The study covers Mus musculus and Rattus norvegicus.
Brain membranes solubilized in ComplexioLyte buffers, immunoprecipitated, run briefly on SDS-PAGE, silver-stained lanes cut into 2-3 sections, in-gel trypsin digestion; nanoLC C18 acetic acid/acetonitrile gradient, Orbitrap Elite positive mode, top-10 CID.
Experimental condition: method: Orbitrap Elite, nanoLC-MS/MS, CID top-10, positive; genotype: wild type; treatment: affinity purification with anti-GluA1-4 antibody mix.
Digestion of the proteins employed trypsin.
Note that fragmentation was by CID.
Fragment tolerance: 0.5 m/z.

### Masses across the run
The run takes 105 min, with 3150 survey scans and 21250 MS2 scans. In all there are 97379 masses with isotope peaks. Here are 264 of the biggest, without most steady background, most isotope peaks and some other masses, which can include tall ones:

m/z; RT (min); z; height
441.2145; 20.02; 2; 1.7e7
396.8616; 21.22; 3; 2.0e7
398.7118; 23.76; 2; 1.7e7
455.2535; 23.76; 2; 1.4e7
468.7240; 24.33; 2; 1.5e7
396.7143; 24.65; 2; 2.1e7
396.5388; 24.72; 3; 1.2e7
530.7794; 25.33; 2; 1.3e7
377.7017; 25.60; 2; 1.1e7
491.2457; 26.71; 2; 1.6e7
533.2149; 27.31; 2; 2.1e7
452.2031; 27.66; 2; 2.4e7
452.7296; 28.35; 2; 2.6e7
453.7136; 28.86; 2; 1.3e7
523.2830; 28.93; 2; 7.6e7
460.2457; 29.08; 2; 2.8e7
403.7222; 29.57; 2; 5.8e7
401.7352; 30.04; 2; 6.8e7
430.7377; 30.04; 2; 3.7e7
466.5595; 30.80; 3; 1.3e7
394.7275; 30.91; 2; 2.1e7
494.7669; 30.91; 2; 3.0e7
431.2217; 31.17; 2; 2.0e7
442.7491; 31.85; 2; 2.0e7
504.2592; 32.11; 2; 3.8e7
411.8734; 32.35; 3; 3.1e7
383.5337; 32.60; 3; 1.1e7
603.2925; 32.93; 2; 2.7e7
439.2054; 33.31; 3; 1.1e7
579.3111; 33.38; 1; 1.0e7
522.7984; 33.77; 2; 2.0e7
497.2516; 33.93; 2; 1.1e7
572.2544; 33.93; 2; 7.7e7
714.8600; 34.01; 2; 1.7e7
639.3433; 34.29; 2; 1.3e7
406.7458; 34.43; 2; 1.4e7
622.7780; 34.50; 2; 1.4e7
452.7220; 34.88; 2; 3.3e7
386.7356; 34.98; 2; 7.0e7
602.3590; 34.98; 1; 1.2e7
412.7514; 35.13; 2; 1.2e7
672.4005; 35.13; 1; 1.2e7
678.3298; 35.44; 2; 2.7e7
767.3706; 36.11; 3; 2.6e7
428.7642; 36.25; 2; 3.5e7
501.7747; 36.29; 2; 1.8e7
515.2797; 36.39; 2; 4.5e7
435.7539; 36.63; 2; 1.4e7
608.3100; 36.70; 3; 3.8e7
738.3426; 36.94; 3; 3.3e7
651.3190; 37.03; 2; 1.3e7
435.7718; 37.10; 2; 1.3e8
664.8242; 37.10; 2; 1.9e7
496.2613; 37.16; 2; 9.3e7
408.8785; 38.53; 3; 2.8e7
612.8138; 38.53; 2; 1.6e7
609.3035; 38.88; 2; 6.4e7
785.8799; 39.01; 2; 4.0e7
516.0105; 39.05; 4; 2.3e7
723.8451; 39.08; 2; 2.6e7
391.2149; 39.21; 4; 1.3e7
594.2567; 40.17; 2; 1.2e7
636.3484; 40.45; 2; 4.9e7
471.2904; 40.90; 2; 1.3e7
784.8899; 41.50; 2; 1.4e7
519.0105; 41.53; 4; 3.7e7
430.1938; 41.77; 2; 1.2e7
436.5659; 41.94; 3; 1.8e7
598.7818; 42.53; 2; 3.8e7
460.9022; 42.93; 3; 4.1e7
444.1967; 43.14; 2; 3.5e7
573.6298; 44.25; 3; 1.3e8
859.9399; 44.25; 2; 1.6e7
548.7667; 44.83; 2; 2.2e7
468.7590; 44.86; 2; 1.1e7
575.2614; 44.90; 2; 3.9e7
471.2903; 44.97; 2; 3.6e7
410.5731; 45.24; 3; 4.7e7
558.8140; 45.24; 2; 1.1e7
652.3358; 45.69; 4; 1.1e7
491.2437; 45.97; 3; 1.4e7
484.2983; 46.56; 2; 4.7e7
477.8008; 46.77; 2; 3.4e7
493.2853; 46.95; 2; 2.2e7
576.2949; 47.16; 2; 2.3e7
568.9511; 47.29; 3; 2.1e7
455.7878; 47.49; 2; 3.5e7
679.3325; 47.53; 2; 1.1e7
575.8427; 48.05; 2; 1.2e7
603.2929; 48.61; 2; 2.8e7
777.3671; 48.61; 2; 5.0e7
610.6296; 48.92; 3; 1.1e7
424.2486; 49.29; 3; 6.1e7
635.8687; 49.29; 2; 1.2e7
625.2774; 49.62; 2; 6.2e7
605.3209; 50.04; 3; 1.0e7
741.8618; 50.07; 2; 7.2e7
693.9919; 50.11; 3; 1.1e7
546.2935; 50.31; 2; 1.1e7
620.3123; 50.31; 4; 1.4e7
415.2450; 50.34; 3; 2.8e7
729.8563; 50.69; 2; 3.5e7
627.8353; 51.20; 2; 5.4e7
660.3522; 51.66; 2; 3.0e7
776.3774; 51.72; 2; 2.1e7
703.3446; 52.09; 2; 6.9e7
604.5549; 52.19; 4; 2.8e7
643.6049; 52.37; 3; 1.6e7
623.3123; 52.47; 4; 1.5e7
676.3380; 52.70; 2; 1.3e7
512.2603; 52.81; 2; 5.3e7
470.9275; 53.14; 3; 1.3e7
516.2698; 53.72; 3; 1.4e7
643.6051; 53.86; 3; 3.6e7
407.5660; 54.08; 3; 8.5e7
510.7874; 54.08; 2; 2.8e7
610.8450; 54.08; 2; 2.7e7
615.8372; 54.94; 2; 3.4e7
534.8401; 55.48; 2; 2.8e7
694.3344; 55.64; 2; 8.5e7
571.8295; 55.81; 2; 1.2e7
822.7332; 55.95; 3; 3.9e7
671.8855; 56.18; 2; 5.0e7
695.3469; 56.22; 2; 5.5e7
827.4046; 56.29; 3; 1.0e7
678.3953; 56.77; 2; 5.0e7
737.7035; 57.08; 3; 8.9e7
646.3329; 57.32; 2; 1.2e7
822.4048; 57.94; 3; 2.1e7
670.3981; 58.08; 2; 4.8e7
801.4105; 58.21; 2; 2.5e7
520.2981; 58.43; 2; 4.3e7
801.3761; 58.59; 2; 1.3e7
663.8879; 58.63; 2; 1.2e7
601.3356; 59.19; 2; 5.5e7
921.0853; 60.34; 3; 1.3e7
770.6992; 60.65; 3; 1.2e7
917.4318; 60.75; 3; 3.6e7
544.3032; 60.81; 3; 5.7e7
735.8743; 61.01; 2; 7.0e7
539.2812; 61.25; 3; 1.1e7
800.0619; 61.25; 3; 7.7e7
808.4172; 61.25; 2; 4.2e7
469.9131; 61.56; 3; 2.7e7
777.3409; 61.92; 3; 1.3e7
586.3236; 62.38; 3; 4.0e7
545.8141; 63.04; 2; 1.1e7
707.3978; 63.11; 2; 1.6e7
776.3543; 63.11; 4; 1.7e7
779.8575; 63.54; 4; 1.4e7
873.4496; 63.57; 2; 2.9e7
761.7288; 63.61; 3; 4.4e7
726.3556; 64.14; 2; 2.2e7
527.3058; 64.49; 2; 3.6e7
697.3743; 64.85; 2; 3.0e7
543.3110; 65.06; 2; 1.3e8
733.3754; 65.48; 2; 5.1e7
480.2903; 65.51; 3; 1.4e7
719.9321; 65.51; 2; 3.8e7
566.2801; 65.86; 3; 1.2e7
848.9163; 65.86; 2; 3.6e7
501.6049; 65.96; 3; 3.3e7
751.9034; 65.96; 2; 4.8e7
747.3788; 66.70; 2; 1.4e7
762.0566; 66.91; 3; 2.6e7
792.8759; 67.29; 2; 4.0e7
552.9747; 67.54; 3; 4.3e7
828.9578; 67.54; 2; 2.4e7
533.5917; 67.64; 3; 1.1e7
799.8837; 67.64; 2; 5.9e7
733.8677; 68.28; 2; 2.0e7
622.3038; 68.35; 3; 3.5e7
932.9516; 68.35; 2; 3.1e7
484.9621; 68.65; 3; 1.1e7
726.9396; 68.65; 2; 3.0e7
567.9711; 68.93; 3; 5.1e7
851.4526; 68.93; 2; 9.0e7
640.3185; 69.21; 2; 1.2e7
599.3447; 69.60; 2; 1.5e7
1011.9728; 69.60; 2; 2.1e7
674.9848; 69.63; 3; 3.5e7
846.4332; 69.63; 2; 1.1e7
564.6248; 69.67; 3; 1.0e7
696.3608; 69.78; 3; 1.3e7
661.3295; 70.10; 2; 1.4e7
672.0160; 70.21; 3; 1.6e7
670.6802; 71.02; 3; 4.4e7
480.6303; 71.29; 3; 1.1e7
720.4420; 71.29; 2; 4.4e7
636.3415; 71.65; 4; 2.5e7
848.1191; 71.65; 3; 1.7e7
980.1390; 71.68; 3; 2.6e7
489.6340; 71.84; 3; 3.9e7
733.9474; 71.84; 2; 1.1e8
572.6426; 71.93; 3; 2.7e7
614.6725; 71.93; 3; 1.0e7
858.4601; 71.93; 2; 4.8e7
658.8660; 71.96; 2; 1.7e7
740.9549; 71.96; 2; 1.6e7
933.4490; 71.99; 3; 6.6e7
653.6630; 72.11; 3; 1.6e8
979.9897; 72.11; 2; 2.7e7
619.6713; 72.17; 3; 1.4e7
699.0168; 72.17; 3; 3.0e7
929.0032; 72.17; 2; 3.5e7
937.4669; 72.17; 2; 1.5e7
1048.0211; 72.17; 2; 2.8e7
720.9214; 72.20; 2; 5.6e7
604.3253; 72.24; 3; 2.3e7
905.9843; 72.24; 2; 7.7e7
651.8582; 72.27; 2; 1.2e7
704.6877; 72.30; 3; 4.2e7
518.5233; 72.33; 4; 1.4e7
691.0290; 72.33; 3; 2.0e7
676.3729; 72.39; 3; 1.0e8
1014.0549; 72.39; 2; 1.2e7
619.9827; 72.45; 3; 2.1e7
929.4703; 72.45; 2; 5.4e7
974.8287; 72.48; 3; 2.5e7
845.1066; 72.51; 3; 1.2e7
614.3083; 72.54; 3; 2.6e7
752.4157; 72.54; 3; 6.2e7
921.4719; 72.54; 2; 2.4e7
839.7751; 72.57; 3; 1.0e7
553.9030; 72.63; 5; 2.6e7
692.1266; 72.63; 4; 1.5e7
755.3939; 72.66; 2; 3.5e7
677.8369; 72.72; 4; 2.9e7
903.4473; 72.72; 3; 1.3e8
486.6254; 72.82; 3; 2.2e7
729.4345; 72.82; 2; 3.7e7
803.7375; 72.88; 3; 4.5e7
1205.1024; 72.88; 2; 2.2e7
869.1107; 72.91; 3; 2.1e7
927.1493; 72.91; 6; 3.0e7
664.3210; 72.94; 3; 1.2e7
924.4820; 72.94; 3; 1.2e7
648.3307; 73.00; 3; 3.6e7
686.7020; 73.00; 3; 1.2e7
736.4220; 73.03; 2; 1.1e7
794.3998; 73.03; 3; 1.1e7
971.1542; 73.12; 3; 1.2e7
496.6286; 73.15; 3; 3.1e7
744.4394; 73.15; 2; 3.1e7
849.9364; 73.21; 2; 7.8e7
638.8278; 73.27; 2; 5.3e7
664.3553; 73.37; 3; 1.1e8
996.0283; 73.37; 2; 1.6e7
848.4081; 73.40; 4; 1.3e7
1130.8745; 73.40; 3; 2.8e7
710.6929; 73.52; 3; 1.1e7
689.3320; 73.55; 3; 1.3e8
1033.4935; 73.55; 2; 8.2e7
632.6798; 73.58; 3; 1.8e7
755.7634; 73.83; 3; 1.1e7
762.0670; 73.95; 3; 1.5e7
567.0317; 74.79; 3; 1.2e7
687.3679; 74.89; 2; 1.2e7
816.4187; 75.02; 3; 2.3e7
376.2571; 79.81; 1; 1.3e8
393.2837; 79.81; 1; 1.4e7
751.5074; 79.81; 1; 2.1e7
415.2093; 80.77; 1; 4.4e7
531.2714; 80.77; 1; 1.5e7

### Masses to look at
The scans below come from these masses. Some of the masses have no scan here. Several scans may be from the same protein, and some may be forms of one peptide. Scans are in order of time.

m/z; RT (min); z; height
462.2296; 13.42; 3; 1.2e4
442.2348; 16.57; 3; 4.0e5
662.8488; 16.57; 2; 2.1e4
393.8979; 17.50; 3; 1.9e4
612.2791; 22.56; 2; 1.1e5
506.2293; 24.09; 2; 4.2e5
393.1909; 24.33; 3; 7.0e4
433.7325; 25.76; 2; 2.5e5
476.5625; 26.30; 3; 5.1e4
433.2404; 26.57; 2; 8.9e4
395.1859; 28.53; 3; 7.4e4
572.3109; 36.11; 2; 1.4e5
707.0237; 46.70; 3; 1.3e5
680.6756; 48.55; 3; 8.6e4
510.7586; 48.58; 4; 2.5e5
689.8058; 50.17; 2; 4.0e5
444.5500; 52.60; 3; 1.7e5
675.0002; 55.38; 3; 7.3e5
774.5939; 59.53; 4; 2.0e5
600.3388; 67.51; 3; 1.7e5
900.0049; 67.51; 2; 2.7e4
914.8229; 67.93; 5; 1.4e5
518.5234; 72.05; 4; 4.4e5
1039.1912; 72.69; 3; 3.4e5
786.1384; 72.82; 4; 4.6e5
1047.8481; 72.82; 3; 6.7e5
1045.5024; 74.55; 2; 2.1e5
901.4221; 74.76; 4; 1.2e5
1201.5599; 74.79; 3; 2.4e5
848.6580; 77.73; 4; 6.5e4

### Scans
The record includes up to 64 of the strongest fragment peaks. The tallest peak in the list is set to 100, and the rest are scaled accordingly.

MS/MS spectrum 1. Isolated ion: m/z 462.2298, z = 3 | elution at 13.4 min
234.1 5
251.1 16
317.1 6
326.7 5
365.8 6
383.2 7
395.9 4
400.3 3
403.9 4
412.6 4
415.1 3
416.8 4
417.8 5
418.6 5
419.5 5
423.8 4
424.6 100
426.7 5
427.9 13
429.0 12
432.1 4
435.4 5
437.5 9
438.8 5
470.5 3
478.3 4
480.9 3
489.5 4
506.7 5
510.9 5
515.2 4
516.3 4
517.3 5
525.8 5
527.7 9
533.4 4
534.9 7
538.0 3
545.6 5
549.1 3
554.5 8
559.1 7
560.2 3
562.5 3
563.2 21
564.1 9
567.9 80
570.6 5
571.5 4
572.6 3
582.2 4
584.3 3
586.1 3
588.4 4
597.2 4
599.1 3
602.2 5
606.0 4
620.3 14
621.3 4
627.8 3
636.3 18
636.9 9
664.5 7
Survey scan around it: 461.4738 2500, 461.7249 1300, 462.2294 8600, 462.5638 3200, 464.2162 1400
Peak assignments:
424.6	y11+++
567.9	y10++
563.2	b10++
636.3	y11++
251.1	b2
620.3	y6
554.5	b10-H2O++
317.1	y3
621.3	y6 13C
Peptide call: LHNREDSSEGIK
Assignment confidence: very high
Source protein: Citron Rho-interacting kinase (Cit, P49025)

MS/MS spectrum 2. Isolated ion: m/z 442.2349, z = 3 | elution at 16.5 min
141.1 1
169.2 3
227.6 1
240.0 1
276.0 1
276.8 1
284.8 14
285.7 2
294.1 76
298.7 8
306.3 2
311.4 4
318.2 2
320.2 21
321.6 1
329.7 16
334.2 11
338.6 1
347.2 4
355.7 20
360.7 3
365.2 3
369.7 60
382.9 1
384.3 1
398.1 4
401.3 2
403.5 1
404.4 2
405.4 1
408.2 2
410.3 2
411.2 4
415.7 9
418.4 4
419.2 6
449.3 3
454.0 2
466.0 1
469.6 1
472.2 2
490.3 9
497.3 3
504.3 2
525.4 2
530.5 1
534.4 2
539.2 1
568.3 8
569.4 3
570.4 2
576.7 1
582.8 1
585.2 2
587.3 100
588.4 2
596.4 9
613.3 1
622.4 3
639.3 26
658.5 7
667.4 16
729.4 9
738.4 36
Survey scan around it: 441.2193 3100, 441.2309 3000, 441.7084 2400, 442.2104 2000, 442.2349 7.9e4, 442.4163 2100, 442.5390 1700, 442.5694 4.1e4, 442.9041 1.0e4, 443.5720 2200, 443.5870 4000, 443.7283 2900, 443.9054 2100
Peak assignments:
587.3	y6
294.1	y6++
369.7	b8++
738.4	b8
639.3	a7
667.4	b7
329.7	y7++
334.2	b7++
490.3	y5
729.4	y8
596.4	b6
298.7	b6++
568.3	a6
658.5	y7
419.2	y4
418.4	b9++
411.2	b4-NH3
497.3	a5
360.7	b8-H2O++
365.2	y8++
449.3	y10++
454.0	b10++
318.2	y3
588.4	y6 13C
Peptide call: VGRDPAAAPATGNK
Assignment confidence: very high
Source protein: 2-oxoglutarate dehydrogenase-like, mitochondrial (Ogdhl, B2RXT3)

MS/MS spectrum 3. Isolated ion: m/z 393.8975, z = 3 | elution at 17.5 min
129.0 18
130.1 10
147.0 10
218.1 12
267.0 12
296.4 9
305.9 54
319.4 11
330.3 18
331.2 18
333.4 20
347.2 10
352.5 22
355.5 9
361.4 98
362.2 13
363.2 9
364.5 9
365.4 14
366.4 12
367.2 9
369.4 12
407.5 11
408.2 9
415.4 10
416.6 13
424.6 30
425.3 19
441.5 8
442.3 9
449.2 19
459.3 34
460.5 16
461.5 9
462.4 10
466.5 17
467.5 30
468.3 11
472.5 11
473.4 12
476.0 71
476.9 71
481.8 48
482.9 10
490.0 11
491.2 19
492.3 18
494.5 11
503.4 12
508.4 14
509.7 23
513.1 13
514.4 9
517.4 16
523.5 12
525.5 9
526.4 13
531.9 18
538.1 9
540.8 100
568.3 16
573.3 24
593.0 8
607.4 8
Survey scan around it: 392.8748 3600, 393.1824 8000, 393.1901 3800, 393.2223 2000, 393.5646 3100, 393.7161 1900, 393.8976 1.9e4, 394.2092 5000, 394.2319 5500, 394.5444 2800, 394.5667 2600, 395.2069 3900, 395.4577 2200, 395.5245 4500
Peak assignments:
540.8	y9++
361.4	b6++
476.9	y8++
481.8	b8++
459.3	y4
573.3	y5
425.3	b7++
331.2	y3
517.4	b9++
218.1	y2
147.0	y1
607.4	b5
Peptide call: VKHLENQIAK
Assignment confidence: very high
Source protein: RB1-inducible coiled-coil protein 1 (Rb1cc1, Q9ESK9)

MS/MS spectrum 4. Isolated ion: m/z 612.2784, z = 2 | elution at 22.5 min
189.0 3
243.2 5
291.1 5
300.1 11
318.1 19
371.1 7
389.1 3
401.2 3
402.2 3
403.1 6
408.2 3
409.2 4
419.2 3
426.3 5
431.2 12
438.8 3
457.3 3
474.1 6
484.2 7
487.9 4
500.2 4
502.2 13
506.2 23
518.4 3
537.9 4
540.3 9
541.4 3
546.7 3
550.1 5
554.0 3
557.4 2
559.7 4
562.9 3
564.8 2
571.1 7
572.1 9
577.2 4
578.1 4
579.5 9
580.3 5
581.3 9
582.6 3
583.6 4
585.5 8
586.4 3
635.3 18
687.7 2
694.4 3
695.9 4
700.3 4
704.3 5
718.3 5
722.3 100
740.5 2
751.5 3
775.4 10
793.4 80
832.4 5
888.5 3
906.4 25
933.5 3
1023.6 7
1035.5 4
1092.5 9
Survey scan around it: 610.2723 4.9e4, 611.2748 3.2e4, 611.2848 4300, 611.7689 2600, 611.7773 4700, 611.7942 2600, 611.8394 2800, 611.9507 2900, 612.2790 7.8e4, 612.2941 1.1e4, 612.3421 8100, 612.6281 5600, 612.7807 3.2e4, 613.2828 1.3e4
Peak assignments:
722.3	y7
793.4	y8
906.4	y9
506.2	y5
318.1	b3
635.3	y6
502.2	b5
431.2	b4
300.1	b3-H2O
775.4	y8-H2O
1092.5	y11
484.2	b5-H2O
403.1	a4
704.3	y7-H2O
718.3	b7
291.1	y3
700.3	b7-H2O
1035.5	y10
888.5	y9-H2O
401.2	y4-H2O
546.7	y11++
419.2	y4
189.0	b2
933.5	b9
Peptide call: MGELASESQGSK
Assignment confidence: very high
Source protein: BAR/IMD domain-containing adapter protein 2 (Baiap2, Q8BKX1)

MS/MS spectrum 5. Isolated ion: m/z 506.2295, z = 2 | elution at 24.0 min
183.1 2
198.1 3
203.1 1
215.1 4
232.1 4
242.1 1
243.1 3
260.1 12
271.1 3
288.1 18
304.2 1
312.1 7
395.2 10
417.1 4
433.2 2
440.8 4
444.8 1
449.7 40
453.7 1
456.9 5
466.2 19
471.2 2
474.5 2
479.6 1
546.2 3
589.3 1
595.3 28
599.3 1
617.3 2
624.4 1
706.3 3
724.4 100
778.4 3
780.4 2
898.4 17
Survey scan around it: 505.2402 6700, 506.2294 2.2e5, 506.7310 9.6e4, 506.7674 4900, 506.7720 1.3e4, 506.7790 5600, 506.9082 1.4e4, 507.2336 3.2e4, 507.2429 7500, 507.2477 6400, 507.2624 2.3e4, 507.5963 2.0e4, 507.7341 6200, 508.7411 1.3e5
Peak assignments:
724.4	y6
449.7	y7++
595.3	y5
466.2	y4
288.1	b2
898.4	y7
260.1	a2
395.2	y3
417.1	b3
440.8	y7-H2O++
232.1	y2
215.1	y2-NH3
546.2	b4
706.3	y6-H2O
271.1	b2-NH3
617.3	b5
780.4	b6
599.3	b5-H2O
Peptide call: IC[Propionamide]EEAYGR
Assignment confidence: high
Source protein: 2-oxoglutarate dehydrogenase-like, mitochondrial (Ogdhl, B2RXT3)

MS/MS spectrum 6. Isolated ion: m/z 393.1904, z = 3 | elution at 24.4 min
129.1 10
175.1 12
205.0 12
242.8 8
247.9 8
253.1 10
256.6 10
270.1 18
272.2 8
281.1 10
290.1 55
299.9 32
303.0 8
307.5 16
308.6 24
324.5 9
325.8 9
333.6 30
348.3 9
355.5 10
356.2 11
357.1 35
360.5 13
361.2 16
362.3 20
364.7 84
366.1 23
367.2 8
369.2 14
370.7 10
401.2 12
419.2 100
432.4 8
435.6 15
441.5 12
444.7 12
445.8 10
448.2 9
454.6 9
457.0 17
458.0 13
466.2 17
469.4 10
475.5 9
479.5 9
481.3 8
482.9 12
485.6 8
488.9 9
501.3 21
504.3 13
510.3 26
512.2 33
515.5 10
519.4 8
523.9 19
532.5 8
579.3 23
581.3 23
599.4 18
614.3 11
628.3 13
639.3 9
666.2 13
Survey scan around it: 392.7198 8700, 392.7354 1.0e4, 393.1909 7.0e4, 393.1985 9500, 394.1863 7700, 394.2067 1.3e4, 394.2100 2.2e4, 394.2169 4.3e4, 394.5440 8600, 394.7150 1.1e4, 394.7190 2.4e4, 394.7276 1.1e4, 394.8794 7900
Peak assignments:
419.2	y3
290.1	y2
512.2	b4
299.9	b5++
333.6	y5++
579.3	y4
599.4	b5
270.1	b2
666.2	y5
175.1	y1
444.7	b7++
401.2	y3-H2O
253.1	b2-NH3
Peptide call: LRLESC[Carbamidomethyl]EDR
Assignment confidence: very high
Source protein: Dystonin (Dst, Q91ZU6)

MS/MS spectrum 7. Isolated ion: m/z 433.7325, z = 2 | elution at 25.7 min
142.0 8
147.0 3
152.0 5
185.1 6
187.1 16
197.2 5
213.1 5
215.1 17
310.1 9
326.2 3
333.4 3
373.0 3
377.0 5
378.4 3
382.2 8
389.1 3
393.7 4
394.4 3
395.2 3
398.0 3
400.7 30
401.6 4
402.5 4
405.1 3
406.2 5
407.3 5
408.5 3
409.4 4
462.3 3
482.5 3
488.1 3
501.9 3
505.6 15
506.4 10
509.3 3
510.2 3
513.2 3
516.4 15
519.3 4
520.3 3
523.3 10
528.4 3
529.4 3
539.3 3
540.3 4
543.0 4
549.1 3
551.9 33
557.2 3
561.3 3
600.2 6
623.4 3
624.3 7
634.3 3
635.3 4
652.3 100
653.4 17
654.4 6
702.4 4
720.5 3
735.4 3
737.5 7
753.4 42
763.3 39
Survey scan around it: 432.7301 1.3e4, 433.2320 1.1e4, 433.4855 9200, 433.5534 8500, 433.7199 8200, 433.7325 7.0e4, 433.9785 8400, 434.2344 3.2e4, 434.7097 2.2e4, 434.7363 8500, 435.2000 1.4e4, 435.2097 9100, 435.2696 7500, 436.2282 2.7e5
Peak assignments:
652.3	y5
753.4	y6
653.4	y5 13C
215.1	b2
187.1	a2
523.3	y4
310.1	y2
197.2	b2-H2O
702.4	b6-H2O
409.4	y3
540.3	b5-NH3
635.3	y5-NH3
539.3	b5-H2O
735.4	y6-H2O
720.5	b6
634.3	y5-H2O
326.2	b3-H2O
Peptide call: LTENVYK
Assignment confidence: high
Source protein: BAR/IMD domain-containing adapter protein 2 (Baiap2, Q8BKX1)

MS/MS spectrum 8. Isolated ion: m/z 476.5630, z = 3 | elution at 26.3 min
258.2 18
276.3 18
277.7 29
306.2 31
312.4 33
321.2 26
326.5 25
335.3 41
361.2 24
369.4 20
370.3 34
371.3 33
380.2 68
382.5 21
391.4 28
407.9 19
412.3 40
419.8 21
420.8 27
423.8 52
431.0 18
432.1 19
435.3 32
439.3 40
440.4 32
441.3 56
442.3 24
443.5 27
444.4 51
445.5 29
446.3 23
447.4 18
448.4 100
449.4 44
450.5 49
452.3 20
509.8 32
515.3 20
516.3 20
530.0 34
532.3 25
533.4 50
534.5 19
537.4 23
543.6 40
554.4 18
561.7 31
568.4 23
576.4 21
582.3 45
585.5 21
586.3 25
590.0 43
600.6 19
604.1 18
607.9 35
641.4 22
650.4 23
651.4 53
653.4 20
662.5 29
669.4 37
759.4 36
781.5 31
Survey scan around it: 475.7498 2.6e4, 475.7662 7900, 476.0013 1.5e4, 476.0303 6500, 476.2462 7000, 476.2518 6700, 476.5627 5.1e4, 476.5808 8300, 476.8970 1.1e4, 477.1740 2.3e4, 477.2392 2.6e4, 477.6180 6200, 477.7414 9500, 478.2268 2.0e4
Peak assignments:
448.4	b8++
380.2	y6++
423.8	y7++
533.4	y4
582.3	b5
335.3	b6++
669.4	b6
759.4	y6
561.7	y9++
306.2	b3
662.5	y5
641.4	b11++
515.3	y4-H2O
534.5	y4 13C
276.3	y2
Peptide call: [Gln->pyro-Glu]-QGHYLSPEEKEK
Assignment confidence: very high
Source protein: Dystonin (Dst, Q91ZU6)

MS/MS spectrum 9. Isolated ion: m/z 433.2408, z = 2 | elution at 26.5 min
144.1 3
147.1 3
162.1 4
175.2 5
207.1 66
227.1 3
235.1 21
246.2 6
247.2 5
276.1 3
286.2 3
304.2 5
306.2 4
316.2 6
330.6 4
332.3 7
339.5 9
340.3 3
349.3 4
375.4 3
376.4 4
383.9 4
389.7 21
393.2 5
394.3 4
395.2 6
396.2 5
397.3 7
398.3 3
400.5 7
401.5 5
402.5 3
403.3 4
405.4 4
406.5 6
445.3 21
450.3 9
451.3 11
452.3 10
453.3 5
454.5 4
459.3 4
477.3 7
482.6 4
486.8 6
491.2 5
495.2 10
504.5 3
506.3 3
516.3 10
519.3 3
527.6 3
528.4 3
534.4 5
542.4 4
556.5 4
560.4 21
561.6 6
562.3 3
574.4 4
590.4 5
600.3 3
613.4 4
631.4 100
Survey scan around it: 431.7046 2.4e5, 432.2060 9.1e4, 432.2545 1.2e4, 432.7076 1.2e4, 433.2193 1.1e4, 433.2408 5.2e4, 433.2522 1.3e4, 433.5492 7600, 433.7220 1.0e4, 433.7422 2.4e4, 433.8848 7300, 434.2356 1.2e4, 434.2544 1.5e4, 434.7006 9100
Peak assignments:
631.4	y6
207.1	a2
560.4	y5
235.1	b2
389.7	y7++
445.3	y4
516.3	b5-H2O
332.3	y3
561.6	y5 13C
306.2	b3
542.4	y5-H2O
613.4	y6-H2O
147.1	y1
Peptide call: SFADIGKK
Assignment confidence: high
Source protein: Sodium-driven chloride bicarbonate exchanger (Slc4a10, Q5DTL9) (or a close relative)

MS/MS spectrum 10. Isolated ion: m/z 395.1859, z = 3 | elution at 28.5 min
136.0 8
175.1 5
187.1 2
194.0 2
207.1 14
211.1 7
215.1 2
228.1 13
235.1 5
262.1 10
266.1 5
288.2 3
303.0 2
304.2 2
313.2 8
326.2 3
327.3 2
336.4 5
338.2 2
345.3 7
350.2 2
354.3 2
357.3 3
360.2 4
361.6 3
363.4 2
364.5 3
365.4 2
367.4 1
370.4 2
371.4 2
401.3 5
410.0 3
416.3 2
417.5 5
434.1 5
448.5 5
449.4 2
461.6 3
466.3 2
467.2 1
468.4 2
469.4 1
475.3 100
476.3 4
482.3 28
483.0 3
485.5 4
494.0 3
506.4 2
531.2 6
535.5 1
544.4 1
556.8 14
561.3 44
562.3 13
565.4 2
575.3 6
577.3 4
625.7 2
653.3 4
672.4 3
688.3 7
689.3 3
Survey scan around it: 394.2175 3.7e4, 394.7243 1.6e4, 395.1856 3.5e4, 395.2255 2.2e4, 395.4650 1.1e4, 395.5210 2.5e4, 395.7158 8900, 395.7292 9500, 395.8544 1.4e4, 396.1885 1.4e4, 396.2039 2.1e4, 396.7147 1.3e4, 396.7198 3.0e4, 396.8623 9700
Peak assignments:
475.3	y8++
207.1	a2
556.8	y9++
262.1	y2
136.0	Imm-Y
531.2	y5
266.1	y5++
434.1	y4
175.1	y1
235.1	b2
653.3	b5
350.2	b3
Peptide call: AYDRFPGDSR
Assignment confidence: very high
Source protein: Neuroligin-2 (Nlgn2, Q69ZK9)

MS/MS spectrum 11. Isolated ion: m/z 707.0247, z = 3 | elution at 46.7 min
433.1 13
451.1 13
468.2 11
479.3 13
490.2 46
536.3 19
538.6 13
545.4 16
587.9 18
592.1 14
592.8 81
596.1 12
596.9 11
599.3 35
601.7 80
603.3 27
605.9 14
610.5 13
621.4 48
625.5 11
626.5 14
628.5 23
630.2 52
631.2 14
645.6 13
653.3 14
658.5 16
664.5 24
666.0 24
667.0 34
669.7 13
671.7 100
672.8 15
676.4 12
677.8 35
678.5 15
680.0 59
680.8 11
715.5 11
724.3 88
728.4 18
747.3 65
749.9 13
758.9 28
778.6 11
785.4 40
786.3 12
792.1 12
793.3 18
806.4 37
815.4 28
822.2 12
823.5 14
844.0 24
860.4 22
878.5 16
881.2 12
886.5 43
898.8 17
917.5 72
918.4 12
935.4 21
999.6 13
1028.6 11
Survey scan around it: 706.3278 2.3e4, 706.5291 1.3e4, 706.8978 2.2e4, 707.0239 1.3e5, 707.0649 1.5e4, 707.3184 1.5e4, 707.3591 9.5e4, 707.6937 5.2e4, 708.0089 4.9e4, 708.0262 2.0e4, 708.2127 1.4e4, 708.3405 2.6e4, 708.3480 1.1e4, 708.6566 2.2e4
Peak assignments:
724.3	b10
592.8	y12++
601.7	b16++
917.5	y9
747.3	y7
630.2	b17++
621.4	y13++
490.2	y4
758.9	b20++
815.4	b21++
603.3	y5
844.0	b22++
860.4	y8 or b12-H2O
935.4	b13
545.4	b15++
653.3	b9
433.1	y3
918.4	y9 13C
715.5	b19++
468.2	b13++
Peptide call: RGGGGPGGGAPGGPGLGLGSLGEER
Assignment confidence: very high
Source protein: Neuroligin-2 (Nlgn2, Q69ZK9)

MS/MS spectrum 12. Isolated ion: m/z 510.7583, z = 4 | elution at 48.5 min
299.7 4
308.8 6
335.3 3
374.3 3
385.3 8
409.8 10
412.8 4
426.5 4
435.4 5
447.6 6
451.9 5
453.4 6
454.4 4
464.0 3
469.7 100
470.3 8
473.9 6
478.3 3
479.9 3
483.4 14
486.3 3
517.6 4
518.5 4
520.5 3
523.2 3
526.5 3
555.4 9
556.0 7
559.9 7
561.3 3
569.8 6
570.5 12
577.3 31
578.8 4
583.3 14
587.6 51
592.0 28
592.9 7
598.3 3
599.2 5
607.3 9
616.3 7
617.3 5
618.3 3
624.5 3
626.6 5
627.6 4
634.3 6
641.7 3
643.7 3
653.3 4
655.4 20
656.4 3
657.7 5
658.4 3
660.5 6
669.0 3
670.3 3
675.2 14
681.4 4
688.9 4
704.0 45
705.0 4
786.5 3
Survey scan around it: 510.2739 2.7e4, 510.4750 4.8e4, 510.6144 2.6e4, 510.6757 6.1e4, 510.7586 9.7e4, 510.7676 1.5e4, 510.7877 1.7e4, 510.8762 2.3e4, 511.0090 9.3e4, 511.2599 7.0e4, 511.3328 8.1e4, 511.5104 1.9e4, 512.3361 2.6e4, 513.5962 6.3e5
Peak assignments:
469.7	y12+++
704.0	y12++
577.3	y9++
655.4	y11++
634.3	b5
561.3	y4
Peptide call: QKFETPGVMQFSVEEKR
Assignment confidence: very high
Source protein: 2-oxoglutarate dehydrogenase-like, mitochondrial (Ogdhl, B2RXT3)

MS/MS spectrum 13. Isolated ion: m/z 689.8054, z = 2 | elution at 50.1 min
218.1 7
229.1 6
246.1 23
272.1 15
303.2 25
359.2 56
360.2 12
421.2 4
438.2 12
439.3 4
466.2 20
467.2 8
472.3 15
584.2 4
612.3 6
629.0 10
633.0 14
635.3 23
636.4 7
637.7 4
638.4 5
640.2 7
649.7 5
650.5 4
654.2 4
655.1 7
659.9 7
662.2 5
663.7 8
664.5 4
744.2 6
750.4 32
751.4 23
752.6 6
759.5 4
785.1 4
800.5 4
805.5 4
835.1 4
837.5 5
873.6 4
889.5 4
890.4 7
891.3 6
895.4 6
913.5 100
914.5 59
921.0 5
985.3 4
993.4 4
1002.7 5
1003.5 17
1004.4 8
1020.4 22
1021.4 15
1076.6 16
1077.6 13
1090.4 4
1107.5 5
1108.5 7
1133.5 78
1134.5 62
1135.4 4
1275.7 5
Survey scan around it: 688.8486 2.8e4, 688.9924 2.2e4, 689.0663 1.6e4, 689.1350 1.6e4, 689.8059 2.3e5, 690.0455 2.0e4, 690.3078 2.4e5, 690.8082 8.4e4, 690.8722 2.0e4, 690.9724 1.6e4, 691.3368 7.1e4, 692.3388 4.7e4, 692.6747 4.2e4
Peak assignments:
913.5	y7
1133.5	y9
1134.5	y9 13C
914.5	y7 13C
359.2	y3
750.4	y6
303.2	b3
246.1	b2
635.3	y5
1020.4	b8
466.2	b4
1003.5	b8-NH3
1076.6	y8
1021.4	b8 13C
272.1	y2
472.3	y4
633.0	y10++
1077.6	y8 13C
360.2	y3 13C
438.2	a4
467.2	b4 13C
1004.4	b8-NH3 13C
636.4	y5 13C
218.1	a2
890.4	b7-NH3
229.1	b2-NH3
895.4	y7-H2O
744.2	b6
1107.5	b9
1090.4	b9-NH3
Peptide call: NMGYYDYISPR
Assignment confidence: very high
Source protein: 2-oxoglutarate dehydrogenase-like, mitochondrial (Ogdhl, B2RXT3)

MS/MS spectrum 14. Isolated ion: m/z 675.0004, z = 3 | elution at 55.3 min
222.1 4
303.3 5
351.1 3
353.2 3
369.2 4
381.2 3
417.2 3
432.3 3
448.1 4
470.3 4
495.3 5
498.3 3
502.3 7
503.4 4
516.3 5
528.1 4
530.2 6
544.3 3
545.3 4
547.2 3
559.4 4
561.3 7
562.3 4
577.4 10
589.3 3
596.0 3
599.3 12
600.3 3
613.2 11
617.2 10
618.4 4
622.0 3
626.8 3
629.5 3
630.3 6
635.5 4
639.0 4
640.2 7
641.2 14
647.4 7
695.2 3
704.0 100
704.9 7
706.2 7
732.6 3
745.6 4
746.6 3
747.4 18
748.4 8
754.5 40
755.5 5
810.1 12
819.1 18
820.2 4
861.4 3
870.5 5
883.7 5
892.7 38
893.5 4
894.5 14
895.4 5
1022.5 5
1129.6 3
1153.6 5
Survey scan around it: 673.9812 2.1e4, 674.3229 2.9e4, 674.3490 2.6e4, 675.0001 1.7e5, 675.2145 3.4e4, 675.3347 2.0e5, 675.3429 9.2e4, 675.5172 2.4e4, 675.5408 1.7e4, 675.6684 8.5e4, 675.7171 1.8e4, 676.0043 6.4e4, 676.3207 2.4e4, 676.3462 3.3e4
Against scan 12, this peptide measures about 17.02 Da lighter. The peaks in common include scan 12's y4, y9++ and y12++.
Peak assignments:
704.0	y12++
754.5	y13++
892.7	y15++
819.1	y14++
747.4	y6
894.5	y7
599.3	b5-H2O
810.1	y14-H2O++
577.4	y9++
617.2	b5 or b16+++
748.4	y6 13C
561.3	y4
516.3	b4
870.5	b8
303.3	y2
1153.6	y9
895.4	y7 13C
1022.5	y8
222.1	b2-H2O
369.2	b3-H2O
1129.6	b10
432.3	y3
544.3	y4-NH3
Peptide call: [Gln->pyro-Glu]-QKFETPGVMQFSVEEKR
Assignment confidence: very high
Source protein: 2-oxoglutarate dehydrogenase-like, mitochondrial (Ogdhl, B2RXT3)

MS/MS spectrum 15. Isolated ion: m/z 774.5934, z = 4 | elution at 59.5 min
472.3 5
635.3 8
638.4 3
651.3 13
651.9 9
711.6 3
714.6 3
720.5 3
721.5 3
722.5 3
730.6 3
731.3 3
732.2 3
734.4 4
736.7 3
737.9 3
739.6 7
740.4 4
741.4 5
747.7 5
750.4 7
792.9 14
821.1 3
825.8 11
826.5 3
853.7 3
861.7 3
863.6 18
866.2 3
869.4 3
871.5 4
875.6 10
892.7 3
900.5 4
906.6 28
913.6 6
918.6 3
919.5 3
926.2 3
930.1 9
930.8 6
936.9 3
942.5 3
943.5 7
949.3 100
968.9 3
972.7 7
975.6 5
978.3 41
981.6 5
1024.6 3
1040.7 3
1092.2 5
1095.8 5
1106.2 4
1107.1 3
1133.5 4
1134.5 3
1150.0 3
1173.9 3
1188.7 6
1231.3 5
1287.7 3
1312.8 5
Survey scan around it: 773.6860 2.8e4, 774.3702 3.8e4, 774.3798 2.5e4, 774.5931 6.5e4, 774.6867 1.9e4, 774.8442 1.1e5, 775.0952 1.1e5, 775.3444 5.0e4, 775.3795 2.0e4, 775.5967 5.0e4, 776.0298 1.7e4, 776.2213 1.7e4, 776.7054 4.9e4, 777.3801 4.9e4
Against scan 13, the neutral mass is about 1716.75 Da heavier. The peaks in common include that scan's y4, y5, y6, y7 and y9.
Peak assignments:
949.3	y23+++
978.3	y24+++
906.6	b8 or y21+++
863.6	y20+++
792.9	y18+++
825.8	y19+++
875.6	b21+++
930.1	y22+++
635.3	y5
750.4	y6
1188.7	y18++
913.6	y7
472.3	y4
1092.2	b18++
1133.5	y9
720.5	b7
1134.5	y9 13C
Peptide call: YSGAELVWC[Carbamidomethyl]QEEHKNMGYYDYISPR
Assignment confidence: very high
Source protein: 2-oxoglutarate dehydrogenase-like, mitochondrial (Ogdhl, B2RXT3)

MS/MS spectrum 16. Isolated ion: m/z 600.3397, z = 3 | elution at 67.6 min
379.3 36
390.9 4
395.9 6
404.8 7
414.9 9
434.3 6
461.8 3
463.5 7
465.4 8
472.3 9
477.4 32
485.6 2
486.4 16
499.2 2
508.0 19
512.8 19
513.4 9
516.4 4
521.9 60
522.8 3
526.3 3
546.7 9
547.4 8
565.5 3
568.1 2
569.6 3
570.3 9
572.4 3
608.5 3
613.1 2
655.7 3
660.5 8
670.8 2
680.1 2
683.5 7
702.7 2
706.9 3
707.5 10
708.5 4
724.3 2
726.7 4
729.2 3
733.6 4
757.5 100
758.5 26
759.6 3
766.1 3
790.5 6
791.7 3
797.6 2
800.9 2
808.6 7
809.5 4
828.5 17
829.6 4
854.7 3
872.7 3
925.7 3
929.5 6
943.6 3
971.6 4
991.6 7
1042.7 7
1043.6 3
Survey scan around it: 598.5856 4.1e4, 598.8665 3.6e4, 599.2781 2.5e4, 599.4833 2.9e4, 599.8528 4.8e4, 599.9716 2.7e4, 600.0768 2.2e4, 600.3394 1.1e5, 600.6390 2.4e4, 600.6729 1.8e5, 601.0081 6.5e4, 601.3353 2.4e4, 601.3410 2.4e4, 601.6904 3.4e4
Peak assignments:
757.5	y7
521.9	b9++
379.3	y7++
477.4	b8-H2O++ or b4-H2O
758.5	y7 13C
512.8	b9-H2O++
828.5	y8
486.4	b8++
707.5	b6
570.3	b10++
546.7	y10++
414.9	y8++
547.4	y5
660.5	y6
683.5	b12++
991.6	y9
808.6	b7
1042.7	b9
790.5	b7-H2O
434.3	y4
971.6	b8
829.6	y8 13C
809.5	b7 13C
708.5	b6 13C
1043.6	b9 13C
791.7	b7-H2O 13C
Peptide call: IHFPLVTYAPIISAEK
Assignment confidence: very high
Source protein: Tubulin alpha-8 chain (Tuba8, Q9JJZ2)

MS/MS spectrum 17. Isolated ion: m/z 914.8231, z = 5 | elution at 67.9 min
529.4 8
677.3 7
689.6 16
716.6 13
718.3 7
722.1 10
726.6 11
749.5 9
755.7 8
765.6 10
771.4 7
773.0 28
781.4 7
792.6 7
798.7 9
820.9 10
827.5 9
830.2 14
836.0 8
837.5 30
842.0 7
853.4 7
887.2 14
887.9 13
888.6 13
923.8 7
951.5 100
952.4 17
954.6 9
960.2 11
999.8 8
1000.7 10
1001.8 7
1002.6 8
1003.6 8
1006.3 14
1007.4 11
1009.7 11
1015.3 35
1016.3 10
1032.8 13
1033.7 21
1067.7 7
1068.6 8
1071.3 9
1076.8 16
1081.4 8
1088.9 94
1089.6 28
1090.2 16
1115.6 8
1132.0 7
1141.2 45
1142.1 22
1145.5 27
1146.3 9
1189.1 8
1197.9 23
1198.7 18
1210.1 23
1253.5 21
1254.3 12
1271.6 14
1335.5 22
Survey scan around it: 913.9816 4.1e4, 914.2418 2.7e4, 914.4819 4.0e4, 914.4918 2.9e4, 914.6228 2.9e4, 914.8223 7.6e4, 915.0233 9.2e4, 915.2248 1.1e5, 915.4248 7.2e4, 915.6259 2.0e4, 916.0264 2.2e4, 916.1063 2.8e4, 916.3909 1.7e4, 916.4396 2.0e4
Peak assignments:
951.5	b16++
1088.9	y18++
1141.2	b19++
1015.3	y17++
837.5	y14++
773.0	y13++
1145.5	y19++
1197.9	b20++
1335.5	b22++
1253.5	y21++
1076.8	b18++
765.6	b13++
722.1	b12++
836.0	y21+++
529.4	y4
1081.4	b9-NH3
999.8	y8
771.4	y6
1132.0	b19-H2O++
Peptide call: KPQSYEDHIESQSEDQYSELFQVQEITTDDIDLEPEKR selected as M+1
Assignment confidence: low
Also possible: KPQSYEDHIESQSEDQYSELFQ[Deamidated]VQEITTDDIDLEPEKR - very low; KPQ[Deamidated]SYEDHIESQSEDQYSELFQVQEITTDDIDLEPEKR - very low; KPQSYEDHIESQ[Deamidated]SEDQYSELFQVQEITTDDIDLEPEKR - very low
Source protein: DmX-like protein 2 (Dmxl2, Q8BPN8), if the peptide is right

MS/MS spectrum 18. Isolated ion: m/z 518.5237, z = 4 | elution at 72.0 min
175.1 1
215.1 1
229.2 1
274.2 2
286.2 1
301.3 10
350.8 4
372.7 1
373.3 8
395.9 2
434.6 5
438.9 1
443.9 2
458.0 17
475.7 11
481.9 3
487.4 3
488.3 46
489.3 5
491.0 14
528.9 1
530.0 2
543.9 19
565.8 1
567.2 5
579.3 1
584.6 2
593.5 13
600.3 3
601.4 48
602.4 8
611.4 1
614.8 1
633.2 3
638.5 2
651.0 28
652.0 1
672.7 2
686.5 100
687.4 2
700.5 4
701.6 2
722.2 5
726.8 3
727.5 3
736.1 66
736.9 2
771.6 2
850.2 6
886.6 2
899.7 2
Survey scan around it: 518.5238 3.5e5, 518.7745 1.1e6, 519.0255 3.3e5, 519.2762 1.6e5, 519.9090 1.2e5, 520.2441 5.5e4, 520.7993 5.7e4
Peak assignments: nothing assigned
Peptide call: unassigned

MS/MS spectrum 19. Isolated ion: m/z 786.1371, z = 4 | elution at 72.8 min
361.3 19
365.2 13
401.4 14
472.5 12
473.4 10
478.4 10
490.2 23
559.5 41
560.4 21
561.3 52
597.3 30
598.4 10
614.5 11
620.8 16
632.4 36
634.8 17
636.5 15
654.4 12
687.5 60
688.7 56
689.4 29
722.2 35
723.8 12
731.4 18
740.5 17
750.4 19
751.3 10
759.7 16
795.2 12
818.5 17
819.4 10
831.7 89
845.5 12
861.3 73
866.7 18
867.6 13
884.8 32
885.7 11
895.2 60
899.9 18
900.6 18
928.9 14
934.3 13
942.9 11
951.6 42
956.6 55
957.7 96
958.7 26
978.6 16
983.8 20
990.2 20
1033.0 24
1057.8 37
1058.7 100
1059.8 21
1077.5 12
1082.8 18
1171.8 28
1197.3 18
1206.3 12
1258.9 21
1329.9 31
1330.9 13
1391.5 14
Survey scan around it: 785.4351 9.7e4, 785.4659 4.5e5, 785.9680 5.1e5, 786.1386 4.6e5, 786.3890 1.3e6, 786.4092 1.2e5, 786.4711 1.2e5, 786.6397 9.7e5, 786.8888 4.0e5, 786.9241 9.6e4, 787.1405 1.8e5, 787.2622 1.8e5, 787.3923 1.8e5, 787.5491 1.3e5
Peak assignments:
895.2	b17++
561.3	y4
951.6	b18++
632.4	y5
1033.0	b19++
490.2	y3
361.3	y2
731.4	y6
1082.8	b20++
1197.3	b22-H2O++
818.5	y7
978.6	y8
620.8	y10++
1391.5	b26++
1077.5	y9
845.5	b16++
1206.3	b22++
819.4	y7 13C
Peptide call: VVNAPIFHVNADDPEAVIYVC[Carbamidomethyl]SVAAEWR
Assignment confidence: high
Source protein: 2-oxoglutarate dehydrogenase-like, mitochondrial (Ogdhl, B2RXT3)

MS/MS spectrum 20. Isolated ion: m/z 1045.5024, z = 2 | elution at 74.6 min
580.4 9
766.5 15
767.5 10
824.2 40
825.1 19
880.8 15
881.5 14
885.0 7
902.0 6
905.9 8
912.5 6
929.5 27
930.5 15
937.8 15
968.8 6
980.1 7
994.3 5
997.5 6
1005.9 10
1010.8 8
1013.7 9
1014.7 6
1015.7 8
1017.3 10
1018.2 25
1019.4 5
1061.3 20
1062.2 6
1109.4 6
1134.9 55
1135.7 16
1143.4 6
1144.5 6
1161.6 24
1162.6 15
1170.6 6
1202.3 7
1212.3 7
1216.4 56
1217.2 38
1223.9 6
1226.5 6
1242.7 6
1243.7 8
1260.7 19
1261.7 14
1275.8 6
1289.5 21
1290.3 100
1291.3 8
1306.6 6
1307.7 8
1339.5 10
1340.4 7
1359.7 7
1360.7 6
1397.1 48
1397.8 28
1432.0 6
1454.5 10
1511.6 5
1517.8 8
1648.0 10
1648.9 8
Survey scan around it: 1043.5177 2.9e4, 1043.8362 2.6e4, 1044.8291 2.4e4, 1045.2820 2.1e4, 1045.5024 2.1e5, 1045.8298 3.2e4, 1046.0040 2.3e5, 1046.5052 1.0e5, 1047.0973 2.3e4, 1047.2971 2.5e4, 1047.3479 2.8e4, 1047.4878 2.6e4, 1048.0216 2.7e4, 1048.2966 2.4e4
Peak assignments:
929.5	y7
1161.6	y9 or b11
1260.7	y10
930.5	y7 13C
766.5	y6
1261.7	y10 13C
881.5	y15++
580.4	y5
1517.8	y13
1307.7	b12-NH3
1243.7	y10-NH3
1359.7	y11
1306.6	b12-H2O
1360.7	y11 13C
1242.7	y10-H2O
Peptide call: NDVMLSAVVMTYWTNFAK
Assignment confidence: very high
Source protein: Neuroligin-2 (Nlgn2, Q69ZK9) (or a close relative)

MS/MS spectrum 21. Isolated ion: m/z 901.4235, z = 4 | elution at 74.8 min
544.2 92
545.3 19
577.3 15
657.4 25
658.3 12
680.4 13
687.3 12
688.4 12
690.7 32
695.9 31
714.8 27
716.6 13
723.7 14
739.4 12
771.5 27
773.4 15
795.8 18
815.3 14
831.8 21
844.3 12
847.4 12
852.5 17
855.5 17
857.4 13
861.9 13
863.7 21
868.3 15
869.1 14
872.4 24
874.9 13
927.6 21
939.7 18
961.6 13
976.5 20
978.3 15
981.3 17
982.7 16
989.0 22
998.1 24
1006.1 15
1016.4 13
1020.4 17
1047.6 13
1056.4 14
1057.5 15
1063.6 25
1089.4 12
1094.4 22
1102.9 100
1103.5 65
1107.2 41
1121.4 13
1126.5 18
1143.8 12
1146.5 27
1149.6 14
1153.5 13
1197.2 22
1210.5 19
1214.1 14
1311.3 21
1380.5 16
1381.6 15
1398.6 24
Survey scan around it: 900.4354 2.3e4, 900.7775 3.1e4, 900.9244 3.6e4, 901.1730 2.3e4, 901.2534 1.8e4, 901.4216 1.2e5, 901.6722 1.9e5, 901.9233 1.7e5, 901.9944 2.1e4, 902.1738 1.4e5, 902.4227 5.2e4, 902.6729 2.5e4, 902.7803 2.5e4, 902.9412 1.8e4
Peak assignments:
1102.9	y21++
544.2	y5
1107.2	b20++
695.9	y13++
771.5	y7
1146.5	y22++
657.4	y6
1063.6	b19++
872.4	y8
1398.6	b12
998.1	b18-H2O++
989.0	y19++
1197.2	y23++
1210.5	b10
545.3	y5 13C
1126.5	b21-H2O++
939.7	y18++
855.5	y8-NH3
852.5	y16++
1380.5	b12-H2O
1381.6	b12-H2O 13C
577.3	b5
1149.6	y10
658.3	y6 13C
Peptide call: NMALFEEEMDTSPMVSSLLSGLANYTNLPQGSR
Assignment confidence: high
Source protein: Solute carrier family 12 member 5 (Slc12a5, Q91V14)

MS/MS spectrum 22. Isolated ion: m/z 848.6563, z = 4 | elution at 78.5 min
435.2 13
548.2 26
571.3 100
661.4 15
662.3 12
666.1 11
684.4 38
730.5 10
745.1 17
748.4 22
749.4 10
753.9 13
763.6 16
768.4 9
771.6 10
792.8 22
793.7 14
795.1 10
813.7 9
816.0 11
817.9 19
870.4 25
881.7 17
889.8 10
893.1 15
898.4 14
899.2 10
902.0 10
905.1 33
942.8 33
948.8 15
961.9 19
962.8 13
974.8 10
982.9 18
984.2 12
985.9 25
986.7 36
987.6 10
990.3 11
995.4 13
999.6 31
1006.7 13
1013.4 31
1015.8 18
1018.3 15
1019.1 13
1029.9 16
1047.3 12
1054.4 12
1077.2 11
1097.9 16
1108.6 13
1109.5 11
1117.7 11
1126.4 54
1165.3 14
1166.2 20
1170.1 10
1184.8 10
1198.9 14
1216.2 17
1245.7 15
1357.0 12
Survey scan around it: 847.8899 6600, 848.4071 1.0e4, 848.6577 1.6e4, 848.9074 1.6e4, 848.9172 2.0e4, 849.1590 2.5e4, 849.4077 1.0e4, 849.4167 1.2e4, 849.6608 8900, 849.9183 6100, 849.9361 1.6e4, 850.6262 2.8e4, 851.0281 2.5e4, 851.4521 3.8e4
Peak assignments:
571.3	y10++
1126.4	b22++
1013.4	b10-H2O
548.2	y4
748.4	y6
961.9	b17++
1097.9	b21++
661.4	y5
1198.9	b24++
435.2	y3
1117.7	b22-H2O++
749.4	y6 13C
730.5	y6-H2O
1170.1	b23++
Peptide call: LTDAC[Carbamidomethyl]S[Formyl]GLQGFLIFHSFGGGTGSGFTSLLMER
Assignment confidence: very low
Also possible: LTDAC[Carbamidomethyl]SGLQGFLIFHS[Formyl]FGGGTGSGFTSLLMER - very low; LT[Formyl]DAC[Carbamidomethyl]SGLQGFLIFHSFGGGTGSGFTSLLMER - very low
Positional isomers that this scan does not fully resolve.
Source protein: Tubulin alpha-8 chain (Tuba8, Q9JJZ2), if the peptide is right

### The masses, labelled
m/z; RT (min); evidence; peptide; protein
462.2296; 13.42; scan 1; LHNREDSSEGIK; Cit
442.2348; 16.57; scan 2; VGRDPAAAPATGNK; Ogdhl
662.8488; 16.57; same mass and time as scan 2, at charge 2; VGRDPAAAPATGNK; Ogdhl
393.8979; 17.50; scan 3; VKHLENQIAK; Rb1cc1
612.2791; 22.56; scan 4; MGELASESQGSK; Baiap2
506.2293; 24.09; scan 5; IC[Propionamide]EEAYGR; Ogdhl
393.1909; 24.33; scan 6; LRLESC[Carbamidomethyl]EDR; Dst
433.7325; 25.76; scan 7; LTENVYK; Baiap2
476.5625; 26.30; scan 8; [Gln->pyro-Glu]-QGHYLSPEEKEK; Dst
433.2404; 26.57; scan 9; SFADIGKK; Slc4a10 (or a close relative)
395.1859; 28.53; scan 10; AYDRFPGDSR; Nlgn2
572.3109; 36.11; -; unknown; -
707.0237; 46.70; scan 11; RGGGGPGGGAPGGPGLGLGSLGEER; Nlgn2
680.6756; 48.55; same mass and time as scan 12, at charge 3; QKFETPGVMQFSVEEKR; Ogdhl
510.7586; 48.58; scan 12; QKFETPGVMQFSVEEKR; Ogdhl
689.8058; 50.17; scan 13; NMGYYDYISPR; Ogdhl
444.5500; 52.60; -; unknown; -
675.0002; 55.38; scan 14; [Gln->pyro-Glu]-QKFETPGVMQFSVEEKR; Ogdhl
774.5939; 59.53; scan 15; YSGAELVWC[Carbamidomethyl]QEEHKNMGYYDYISPR; Ogdhl
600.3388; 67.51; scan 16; IHFPLVTYAPIISAEK; Tuba8
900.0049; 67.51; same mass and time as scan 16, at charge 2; IHFPLVTYAPIISAEK; Tuba8
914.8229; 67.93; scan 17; KPQSYEDHIESQSEDQYSELFQVQEITTDDIDLEPEKR selected as M+1 (only a guess); Dmxl2, if the peptide is right
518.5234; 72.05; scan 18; unknown; -
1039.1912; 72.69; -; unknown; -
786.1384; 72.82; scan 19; VVNAPIFHVNADDPEAVIYVC[Carbamidomethyl]SVAAEWR; Ogdhl
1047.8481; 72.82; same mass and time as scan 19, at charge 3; VVNAPIFHVNADDPEAVIYVC[Carbamidomethyl]SVAAEWR; Ogdhl
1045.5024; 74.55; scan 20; NDVMLSAVVMTYWTNFAK; Nlgn2 (or a close relative)
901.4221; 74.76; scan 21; NMALFEEEMDTSPMVSSLLSGLANYTNLPQGSR; Slc12a5
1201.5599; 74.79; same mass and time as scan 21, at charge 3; NMALFEEEMDTSPMVSSLLSGLANYTNLPQGSR; Slc12a5
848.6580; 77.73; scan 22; LTDAC[Carbamidomethyl]S[Formyl]GLQGFLIFHSFGGGTGSGFTSLLMER (only a guess); Tuba8, if the peptide is right

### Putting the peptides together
- Scans 2, 5, 12, 13, 14, 15 and 19: 6 peptides of 2-oxoglutarate dehydrogenase-like, mitochondrial (Ogdhl, B2RXT3). These scans cover residues 223-239, 454-481, 552-559, 934-958 and 972-985 of its 1010 residues.
- Scans 4 and 7: 2 peptides of BAR/IMD domain-containing adapter protein 2 (Baiap2, Q8BKX1). These scans cover residues 12-18 and 59-70 of its 535 residues.
- Scans 6 and 8: 2 peptides of Dystonin (Dst, Q91ZU6). These scans cover residues 1076-1084 and 3807-3818 of its 7393 residues.
- Scans 10, 11 and 20: 3 peptides of Neuroligin-2 (Nlgn2, Q69ZK9). These scans cover residues 16-40, 526-543 and 662-671 of its 836 residues. 1 of the peptides could also come from a close relative.